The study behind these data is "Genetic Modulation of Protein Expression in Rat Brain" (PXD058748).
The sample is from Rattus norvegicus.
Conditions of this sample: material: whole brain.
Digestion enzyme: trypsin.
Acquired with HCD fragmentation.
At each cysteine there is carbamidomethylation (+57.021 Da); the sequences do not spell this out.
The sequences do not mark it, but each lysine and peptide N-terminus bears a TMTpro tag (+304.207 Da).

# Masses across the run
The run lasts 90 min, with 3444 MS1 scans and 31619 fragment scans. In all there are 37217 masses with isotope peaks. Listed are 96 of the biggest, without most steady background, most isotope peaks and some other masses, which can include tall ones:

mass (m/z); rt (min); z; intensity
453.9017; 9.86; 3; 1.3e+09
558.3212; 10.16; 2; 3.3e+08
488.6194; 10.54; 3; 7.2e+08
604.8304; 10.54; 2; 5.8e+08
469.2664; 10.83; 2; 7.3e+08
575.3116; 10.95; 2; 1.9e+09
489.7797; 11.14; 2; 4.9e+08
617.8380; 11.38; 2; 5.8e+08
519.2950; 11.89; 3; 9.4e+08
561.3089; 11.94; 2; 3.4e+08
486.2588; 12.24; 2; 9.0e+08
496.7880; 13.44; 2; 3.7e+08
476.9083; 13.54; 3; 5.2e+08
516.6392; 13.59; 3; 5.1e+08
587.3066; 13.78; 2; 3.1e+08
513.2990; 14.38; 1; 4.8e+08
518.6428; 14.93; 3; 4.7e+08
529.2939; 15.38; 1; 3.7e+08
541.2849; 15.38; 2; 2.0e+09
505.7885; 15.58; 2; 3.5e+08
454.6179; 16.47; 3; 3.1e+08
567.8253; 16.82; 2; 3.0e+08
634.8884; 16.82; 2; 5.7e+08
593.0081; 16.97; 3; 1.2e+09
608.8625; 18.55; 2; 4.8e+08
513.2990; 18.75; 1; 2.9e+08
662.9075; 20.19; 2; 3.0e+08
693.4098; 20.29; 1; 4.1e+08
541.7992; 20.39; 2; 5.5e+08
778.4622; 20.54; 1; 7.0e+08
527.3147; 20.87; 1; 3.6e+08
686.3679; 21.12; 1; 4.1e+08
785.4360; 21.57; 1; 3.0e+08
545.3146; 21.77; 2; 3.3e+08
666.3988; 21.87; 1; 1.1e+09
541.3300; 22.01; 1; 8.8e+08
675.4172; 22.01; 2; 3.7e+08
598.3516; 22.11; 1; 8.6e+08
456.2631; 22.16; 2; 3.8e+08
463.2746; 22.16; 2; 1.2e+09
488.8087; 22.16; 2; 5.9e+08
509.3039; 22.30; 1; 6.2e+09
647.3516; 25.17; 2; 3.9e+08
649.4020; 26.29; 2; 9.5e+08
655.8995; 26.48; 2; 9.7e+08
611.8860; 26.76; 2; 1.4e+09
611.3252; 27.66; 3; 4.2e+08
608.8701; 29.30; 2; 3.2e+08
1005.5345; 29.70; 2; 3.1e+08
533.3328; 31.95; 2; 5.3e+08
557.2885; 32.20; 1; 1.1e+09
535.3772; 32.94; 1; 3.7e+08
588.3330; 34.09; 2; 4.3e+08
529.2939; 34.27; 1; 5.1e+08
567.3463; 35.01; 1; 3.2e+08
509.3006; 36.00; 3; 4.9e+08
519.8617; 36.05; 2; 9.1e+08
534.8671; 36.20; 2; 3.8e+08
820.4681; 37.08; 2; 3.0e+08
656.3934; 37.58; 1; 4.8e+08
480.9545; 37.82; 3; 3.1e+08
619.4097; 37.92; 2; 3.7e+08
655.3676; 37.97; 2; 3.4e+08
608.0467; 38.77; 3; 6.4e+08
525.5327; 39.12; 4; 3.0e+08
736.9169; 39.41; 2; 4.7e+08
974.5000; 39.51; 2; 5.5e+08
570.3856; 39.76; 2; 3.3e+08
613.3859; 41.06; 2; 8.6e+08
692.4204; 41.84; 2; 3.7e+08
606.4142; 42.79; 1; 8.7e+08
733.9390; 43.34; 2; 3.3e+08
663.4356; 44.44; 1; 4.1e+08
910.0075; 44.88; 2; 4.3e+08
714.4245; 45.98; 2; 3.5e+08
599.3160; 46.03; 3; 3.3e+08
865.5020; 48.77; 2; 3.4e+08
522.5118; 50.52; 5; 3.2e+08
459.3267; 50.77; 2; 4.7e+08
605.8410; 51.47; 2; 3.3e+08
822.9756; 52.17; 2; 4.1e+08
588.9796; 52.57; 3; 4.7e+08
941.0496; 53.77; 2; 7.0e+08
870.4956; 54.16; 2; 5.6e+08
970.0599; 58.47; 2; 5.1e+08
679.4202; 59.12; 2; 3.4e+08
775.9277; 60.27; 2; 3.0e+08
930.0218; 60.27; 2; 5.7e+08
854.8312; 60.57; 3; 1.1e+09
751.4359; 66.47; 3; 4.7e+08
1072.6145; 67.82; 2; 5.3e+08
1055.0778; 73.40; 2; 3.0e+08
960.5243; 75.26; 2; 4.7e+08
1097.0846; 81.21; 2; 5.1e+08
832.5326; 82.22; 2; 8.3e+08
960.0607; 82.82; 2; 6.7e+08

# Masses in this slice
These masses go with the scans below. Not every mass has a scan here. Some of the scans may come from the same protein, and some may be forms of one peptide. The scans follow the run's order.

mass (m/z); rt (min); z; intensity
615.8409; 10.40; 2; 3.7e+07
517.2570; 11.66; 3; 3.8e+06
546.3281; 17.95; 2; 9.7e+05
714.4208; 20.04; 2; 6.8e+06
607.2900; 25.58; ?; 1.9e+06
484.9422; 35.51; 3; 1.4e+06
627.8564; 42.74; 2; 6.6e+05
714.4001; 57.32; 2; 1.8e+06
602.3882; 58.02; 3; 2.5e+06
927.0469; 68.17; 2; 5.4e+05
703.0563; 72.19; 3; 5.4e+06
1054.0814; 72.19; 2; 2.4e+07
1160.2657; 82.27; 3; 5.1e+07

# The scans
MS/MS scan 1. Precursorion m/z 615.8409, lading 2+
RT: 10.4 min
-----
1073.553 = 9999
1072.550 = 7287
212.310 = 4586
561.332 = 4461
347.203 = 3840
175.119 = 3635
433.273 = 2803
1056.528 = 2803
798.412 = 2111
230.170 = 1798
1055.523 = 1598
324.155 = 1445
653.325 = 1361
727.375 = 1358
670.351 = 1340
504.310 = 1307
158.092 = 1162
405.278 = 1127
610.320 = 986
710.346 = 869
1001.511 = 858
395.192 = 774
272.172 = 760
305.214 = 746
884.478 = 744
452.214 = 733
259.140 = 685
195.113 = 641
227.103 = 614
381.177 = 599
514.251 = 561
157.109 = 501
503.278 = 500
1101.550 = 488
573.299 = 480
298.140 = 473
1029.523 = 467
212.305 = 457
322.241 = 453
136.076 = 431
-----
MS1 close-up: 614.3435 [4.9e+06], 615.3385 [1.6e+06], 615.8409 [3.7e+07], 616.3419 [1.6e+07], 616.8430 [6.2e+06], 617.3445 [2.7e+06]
Best match: AQGPEPTAR
How sure: about even, 55%
Alternatives: QAGPEPTAR (less likely, 20%)
Peak labels for the first candidate: y(1)-H2O+ (157.109), y(1)-NH3+ (158.092), y(1)+ (175.119), cleaved tag (305.214), int PEP (324.155), y(3)+ (347.203), int GPEP (381.177), b(2)+ (504.310), b(3)+ (561.332), y(5)+ (573.299), y(6)-NH3+ (653.325), y(6)+ (670.351), y(7)-NH3+ (710.346), y(7)+ (727.375), b(6)+ (884.478)

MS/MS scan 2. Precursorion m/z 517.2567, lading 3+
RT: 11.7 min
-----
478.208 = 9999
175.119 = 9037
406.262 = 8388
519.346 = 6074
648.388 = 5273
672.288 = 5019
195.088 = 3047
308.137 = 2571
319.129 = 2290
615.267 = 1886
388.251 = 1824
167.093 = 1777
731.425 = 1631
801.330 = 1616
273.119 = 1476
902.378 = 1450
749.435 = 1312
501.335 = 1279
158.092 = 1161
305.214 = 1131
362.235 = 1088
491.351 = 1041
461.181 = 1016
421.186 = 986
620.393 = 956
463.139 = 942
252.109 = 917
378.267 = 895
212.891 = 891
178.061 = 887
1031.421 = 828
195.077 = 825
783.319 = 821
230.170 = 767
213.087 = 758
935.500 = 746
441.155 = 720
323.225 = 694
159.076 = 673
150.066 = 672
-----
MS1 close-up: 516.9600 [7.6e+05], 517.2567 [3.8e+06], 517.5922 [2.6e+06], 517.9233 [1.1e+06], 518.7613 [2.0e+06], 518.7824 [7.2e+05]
Best match: TLETEGHGMDR
How sure: almost certain, 99%
Peak labels: y(1)-NH3+ (158.092), int GH-CO (167.093), y(1)+ (175.119), int GH (195.088), int GHG (252.109), y(2)-NH3+ (273.119), cleaved tag (305.214), y(5)++ (308.137), a(1)+ (378.267), b(1)+ (406.262), y(3)+ (421.186), int HGMD (441.155), y(4)-NH3+ (461.181), y(4)+ (478.208), a(2)+ (491.351), b(2)-H2O+ (501.335), b(2)+ (519.346), y(5)+ (615.267), a(3)+ (620.393), b(3)+ (648.388), y(6)+ (672.288), b(4)-H2O+ (731.425), b(4)+ (749.435), y(7)-H2O+ (783.319), y(7)+ (801.330), y(8)+ (902.378), b(6)+ (935.500), y(9)+ (1031.421)

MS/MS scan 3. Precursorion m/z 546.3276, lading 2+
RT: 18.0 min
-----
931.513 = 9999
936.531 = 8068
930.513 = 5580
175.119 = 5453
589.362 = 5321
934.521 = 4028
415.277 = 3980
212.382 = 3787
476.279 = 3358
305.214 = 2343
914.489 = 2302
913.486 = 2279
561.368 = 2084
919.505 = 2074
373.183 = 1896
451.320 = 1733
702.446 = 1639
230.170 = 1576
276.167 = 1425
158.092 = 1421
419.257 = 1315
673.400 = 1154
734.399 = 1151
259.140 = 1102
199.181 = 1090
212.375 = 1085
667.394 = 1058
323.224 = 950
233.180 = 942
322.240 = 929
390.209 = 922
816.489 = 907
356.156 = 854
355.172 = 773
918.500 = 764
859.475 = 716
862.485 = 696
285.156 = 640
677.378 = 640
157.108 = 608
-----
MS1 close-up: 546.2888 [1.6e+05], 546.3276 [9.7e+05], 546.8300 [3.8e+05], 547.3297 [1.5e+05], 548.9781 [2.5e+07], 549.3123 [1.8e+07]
Best match: NGLINTR
How sure: highly likely, 90%
Peak labels: y(1)-H2O+ (157.108), y(1)-NH3+ (158.092), y(1)+ (175.119), y(2)-NH3+ (259.140), y(2)+ (276.167), cleaved tag (305.214), y(3)-NH3+ (373.183), y(3)+ (390.209), b(1)+ (419.257), b(2)+ (476.279), a(3)+ (561.368), b(3)+ (589.362), y(6)+ (673.400), b(4)+ (702.446), b(5)+ (816.489)

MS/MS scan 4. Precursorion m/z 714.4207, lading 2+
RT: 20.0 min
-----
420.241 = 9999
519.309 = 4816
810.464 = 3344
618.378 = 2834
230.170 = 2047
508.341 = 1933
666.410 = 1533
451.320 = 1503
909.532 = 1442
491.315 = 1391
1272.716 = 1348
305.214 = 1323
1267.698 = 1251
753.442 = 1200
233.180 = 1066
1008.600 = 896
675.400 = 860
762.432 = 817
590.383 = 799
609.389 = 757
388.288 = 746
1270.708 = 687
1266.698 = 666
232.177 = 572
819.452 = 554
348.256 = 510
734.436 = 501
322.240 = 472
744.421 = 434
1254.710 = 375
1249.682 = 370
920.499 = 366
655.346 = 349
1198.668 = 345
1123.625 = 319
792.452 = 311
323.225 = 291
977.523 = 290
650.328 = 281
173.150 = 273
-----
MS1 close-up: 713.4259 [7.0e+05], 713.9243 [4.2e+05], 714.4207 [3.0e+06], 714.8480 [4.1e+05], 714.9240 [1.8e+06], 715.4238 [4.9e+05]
Best match: DVVGSGTGK
How sure: almost certain, 99%
Peak labels: cleaved tag (305.214), b(1)+ (420.241), y(1)+ (451.320), a(2)+ (491.315), y(2)+ (508.341), b(2)+ (519.309), a(3)+ (590.383), y(3)+ (609.389), b(3)+ (618.378), y(4)+ (666.410), b(4)+ (675.400), a(5)+ (734.436), b(5)-H2O+ (744.421), y(5)+ (753.442), b(5)+ (762.432), y(6)-H2O+ (792.452), y(6)+ (810.464), b(6)+ (819.452), y(7)+ (909.532), b(7)+ (920.499), b(8)+ (977.523), y(8)+ (1008.600)

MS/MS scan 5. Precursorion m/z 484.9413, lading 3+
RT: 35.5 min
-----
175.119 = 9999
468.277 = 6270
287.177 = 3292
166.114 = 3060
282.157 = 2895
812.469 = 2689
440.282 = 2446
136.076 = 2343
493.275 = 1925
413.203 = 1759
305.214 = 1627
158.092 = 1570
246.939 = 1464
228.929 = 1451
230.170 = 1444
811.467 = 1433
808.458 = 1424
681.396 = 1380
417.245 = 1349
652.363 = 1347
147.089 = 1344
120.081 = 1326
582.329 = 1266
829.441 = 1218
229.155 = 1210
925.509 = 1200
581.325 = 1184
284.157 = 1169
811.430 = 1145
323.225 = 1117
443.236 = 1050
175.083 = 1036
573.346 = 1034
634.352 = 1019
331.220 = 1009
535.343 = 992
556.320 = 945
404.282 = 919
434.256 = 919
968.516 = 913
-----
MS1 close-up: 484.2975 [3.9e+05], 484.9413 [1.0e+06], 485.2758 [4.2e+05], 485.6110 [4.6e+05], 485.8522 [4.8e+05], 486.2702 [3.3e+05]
Best match: YPSLDLERR
How sure: almost certain, 98%
Peak labels: imm. Y (136.076), y(1)-NH3+ (158.092), y(2)++ (166.114), y(1)+ (175.119), y(4)++ (287.177), cleaved tag (305.214), y(2)+ (331.220), int PSLD (413.203), a(1)+ (440.282), y(3)-NH3+ (443.236), b(1)+ (468.277), y(8)++ (493.275), y(4)-NH3+ (556.320), y(4)+ (573.346), b(3)-H2O+ (634.352), b(3)+ (652.363), y(8)-NH3+ (968.516)

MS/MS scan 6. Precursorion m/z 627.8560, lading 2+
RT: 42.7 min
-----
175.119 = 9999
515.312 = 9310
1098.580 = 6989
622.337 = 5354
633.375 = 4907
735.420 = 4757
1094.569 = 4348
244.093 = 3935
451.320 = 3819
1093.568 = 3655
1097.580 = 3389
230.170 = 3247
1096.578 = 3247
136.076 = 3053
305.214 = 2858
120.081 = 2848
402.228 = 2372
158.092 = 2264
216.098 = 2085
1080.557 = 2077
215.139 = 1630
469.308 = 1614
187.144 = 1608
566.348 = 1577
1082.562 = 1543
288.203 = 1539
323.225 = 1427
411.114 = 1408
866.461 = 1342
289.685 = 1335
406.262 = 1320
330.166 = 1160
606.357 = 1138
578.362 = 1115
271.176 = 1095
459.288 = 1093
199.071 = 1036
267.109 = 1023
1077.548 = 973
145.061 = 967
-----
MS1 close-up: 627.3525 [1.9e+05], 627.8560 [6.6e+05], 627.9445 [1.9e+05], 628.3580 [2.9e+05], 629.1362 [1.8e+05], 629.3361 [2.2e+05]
Best match: TSELMTLR
How sure: almost certain, 99%
Peak labels: y(1)-NH3+ (158.092), y(1)+ (175.119), y(2)-NH3+ (271.176), y(2)+ (288.203), cleaved tag (305.214), int SEL (330.166), b(1)+ (406.262), b(3)+ (622.337), y(5)+ (633.375), b(4)+ (735.420), b(5)+ (866.461)

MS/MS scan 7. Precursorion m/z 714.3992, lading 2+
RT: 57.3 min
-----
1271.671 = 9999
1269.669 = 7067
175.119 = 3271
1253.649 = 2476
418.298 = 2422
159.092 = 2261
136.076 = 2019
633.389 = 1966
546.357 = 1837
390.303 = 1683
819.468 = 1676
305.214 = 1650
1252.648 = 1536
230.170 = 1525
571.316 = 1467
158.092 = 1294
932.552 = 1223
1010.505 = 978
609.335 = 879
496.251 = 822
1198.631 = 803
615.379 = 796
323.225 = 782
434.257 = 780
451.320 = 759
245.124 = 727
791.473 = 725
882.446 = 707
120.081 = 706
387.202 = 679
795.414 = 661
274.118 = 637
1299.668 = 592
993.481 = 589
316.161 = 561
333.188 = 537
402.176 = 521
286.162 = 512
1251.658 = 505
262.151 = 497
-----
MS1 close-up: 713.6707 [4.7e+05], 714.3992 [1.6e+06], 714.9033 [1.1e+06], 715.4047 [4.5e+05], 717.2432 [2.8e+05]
Best match: LQSWLYASR
How sure: almost certain, 99%
Peak labels: imm. Y (136.076), y(1)-NH3+ (158.092), imm. W (159.092), y(1)+ (175.119), y(2)-NH3+ (245.124), y(2)+ (262.151), int SW (274.118), cleaved tag (305.214), y(3)-NH3+ (316.161), y(3)+ (333.188), int SWL (387.202), a(1)+ (390.303), int QSW (402.176), b(1)+ (418.298), y(4)+ (496.251), b(2)+ (546.357), y(5)+ (609.335), b(3)-H2O+ (615.379), b(3)+ (633.389), a(4)+ (791.473), y(6)+ (795.414), b(4)+ (819.468), y(7)+ (882.446), b(5)+ (932.552), y(8)-NH3+ (993.481), y(8)+ (1010.505)

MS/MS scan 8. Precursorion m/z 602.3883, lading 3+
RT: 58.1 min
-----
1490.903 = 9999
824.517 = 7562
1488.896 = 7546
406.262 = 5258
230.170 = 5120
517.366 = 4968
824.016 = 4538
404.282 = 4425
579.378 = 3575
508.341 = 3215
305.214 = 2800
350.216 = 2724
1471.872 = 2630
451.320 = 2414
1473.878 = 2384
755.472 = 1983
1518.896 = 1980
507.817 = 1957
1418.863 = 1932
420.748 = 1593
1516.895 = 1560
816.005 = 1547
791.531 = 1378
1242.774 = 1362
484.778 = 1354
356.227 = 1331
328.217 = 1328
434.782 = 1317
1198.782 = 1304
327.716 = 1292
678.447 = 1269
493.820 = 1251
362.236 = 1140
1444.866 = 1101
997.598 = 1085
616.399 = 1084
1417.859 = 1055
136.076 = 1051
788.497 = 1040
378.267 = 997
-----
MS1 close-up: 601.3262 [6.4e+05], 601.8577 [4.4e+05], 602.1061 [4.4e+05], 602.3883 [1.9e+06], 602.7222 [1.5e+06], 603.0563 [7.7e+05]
Best match: TPIRLELVAGK
How sure: almost certain, 99%
Peak labels: cleaved tag (305.214), a(1)+ (378.267), b(1)+ (406.262), b(5)-NH3++ (434.782), y(1)+ (451.320), b(6)++ (507.817), y(2)+ (508.341), y(3)+ (579.378), b(3)+ (616.399), y(4)+ (678.447), b(4)-NH3+ (755.472), y(5)+ (791.531), b(6)-NH3+ (997.598)

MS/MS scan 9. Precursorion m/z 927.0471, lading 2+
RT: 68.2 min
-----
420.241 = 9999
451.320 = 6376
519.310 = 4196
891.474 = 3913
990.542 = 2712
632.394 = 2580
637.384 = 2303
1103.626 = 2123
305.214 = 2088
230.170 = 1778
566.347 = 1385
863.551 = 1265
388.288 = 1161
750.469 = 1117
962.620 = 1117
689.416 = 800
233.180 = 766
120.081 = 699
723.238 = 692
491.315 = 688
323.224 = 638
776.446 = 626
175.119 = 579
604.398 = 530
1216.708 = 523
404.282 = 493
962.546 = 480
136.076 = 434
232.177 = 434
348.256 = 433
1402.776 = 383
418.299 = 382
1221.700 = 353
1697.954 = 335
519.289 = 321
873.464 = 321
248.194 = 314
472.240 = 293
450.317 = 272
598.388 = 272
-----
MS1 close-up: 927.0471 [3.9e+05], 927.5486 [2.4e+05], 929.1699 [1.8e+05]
Best match: DVIGSDVLLADK
How sure: almost certain, 99%
Peak labels: cleaved tag (305.214), b(1)+ (420.241), y(1)+ (451.320), a(2)+ (491.315), b(2)+ (519.310), y(2)+ (566.347), a(3)+ (604.398), b(3)+ (632.394), y(3)+ (637.384), b(4)+ (689.416), y(4)+ (750.469), b(5)+ (776.446), y(5)+ (863.551), b(6)-H2O+ (873.464), b(6)+ (891.474), a(7)+ (962.546), y(6)+ (962.620), b(7)+ (990.542), b(8)+ (1103.626), b(9)+ (1216.708), y(9)+ (1221.700), b(11)+ (1402.776)

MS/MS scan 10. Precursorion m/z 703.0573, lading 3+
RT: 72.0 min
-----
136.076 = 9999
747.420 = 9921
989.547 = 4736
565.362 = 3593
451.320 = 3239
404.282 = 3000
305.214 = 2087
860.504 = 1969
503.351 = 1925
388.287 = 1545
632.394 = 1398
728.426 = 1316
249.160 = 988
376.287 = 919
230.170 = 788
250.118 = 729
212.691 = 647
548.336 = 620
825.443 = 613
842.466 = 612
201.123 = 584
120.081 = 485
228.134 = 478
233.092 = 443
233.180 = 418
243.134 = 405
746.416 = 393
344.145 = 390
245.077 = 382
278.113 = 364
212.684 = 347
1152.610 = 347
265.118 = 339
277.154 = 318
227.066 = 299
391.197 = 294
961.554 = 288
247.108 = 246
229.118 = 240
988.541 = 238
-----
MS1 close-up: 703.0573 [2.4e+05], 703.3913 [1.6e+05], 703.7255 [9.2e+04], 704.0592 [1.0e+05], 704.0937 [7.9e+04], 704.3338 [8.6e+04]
Best match: VVEDIEYLNYNK
How sure: almost certain, 99%
Peak labels: imm. Y (136.076), int VE-CO (201.123), int ED-H2O (227.066), int LN (228.134), int VE (229.118), int IE (243.134), int ED (245.077), int YL-CO (249.160), int NY-CO (250.118), int YL (277.154), int NY (278.113), cleaved tag (305.214), int VED (344.145), a(1)+ (376.287), int YLN (391.197), b(1)+ (404.282), y(1)+ (451.320), b(2)+ (503.351), y(2)-NH3+ (548.336), y(2)+ (565.362), b(3)+ (632.394), y(3)+ (728.426), b(4)+ (747.420), y(4)-NH3+ (825.443), y(4)+ (842.466), b(5)+ (860.504), a(6)+ (961.554), b(6)+ (989.547), b(7)+ (1152.610)

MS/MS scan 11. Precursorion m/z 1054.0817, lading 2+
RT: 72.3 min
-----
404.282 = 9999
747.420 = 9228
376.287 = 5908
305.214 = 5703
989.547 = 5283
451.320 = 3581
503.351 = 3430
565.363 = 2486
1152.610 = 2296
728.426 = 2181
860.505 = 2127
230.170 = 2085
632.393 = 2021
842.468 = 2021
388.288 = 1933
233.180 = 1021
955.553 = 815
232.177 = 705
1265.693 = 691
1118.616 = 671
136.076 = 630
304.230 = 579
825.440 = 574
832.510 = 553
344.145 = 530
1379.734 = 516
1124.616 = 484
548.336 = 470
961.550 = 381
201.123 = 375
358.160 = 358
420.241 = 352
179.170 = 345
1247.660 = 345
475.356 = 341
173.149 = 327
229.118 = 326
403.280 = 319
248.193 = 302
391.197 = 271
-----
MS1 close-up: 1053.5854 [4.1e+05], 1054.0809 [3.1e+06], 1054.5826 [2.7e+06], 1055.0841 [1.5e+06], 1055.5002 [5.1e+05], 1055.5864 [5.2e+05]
The same neutral mass as scan 10, in a different charge state and at about the same time. Recurring here: scan 10's b(4)+, b(5)+, b(6)+, b(7)+, y(1)+, y(2)+, y(3)+ and y(4)+.
Best match: VVEDIEYLNYNK
How sure: almost certain, 99%
Peak labels: imm. Y (136.076), int VE-CO (201.123), int VE (229.118), cleaved tag (305.214), int VED (344.145), int EDI (358.160), a(1)+ (376.287), int YLN (391.197), b(1)+ (404.282), y(1)+ (451.320), a(2)+ (475.356), b(2)+ (503.351), y(2)-NH3+ (548.336), y(2)+ (565.363), b(3)+ (632.393), y(3)+ (728.426), b(4)+ (747.420), y(4)-NH3+ (825.440), a(5)+ (832.510), y(4)+ (842.468), b(5)+ (860.505), y(5)+ (955.553), a(6)+ (961.550), b(6)+ (989.547), y(6)+ (1118.616), a(7)+ (1124.616), b(7)+ (1152.610), y(7)+ (1247.660), b(8)+ (1265.693), b(9)+ (1379.734)

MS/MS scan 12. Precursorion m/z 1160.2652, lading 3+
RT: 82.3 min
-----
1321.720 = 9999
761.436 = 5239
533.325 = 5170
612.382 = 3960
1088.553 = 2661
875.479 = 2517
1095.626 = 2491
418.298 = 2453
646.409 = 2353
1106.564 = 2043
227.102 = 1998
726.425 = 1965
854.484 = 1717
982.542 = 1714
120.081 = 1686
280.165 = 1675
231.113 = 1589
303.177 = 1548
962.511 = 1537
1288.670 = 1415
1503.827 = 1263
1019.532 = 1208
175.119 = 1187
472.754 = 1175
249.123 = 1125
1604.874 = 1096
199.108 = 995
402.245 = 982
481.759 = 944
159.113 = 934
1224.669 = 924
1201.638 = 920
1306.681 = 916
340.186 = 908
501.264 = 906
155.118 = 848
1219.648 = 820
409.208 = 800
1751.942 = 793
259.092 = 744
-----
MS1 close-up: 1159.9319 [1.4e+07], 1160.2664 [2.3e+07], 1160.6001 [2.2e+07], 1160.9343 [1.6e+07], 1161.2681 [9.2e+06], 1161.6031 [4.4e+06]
Best match: LDLDNSGSLSVEEFM(ox)SLPELQQNPLVQR
How sure: almost certain, 99%
Peak labels: imm. F (120.081), y(1)+ (175.119), int PE-CO (199.108), int PE (227.102), int EE (259.092), y(2)+ (303.177), int LPE (340.186), y(3)+ (402.245), b(1)+ (418.298), b(2)+ (533.325), y(5)+ (612.382), b(3)+ (646.409), y(6)+ (726.425), b(4)+ (761.436), y(7)+ (854.484), b(5)+ (875.479), b(6)+ (962.511), y(8)+ (982.542), b(7)+ (1019.532), b(8)-H2O+ (1088.553), y(9)+ (1095.626), b(8)+ (1106.564), b(9)-H2O+ (1201.638), b(9)+ (1219.648), y(10)+ (1224.669), b(10)-H2O+ (1288.670), b(10)+ (1306.681), y(11)+ (1321.720), y(13)-H2O+ (1503.827), y(14)-CH4SO+ (1604.874), y(15)-CH4SO+ (1751.942)

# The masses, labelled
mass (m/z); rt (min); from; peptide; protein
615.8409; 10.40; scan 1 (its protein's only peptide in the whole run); AQGPEPTAR (uncertain); Cdan1, if the peptide is right (rests on one peptide)
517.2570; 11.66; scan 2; TLETEGHGMDR; Sipa1l1
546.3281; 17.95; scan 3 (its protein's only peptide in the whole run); NGLINTR; Syndig1 (rests on one peptide)
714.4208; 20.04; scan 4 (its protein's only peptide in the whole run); DVVGSGTGK; Bcas3 (rests on one peptide)
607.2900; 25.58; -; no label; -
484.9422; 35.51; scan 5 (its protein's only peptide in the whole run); YPSLDLERR; Hp1bp3 (rests on one peptide)
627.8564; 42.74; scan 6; TSELMTLR; Sipa1l1
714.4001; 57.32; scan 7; LQSWLYASR; Ndufa10
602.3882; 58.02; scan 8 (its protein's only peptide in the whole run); TPIRLELVAGK; Cisd3 (rests on one peptide)
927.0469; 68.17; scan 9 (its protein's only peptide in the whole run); DVIGSDVLLADK; Tbc1d25 (rests on one peptide)
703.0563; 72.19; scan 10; VVEDIEYLNYNK; Ndufa10
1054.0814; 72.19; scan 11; VVEDIEYLNYNK; Ndufa10
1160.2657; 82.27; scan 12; LDLDNSGSLSVEEFM(ox)SLPELQQNPLVQR; Ppp3r1

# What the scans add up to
- Scans 2 and 6: 2 peptides of Signal-induced proliferation-associated 1-like protein 1 (Sipa1l1, O35412). These scans cover residues 541-548 and 1394-1404 of its 1822 residues.
- Scans 7, 10 and 11: 2 peptides of NADH dehydrogenase [ubiquinone] 1 alpha subcomplex subunit 10, mitochondrial (Ndufa10, Q561S0). These scans cover residues 131-139 and 269-280 of its 355 residues.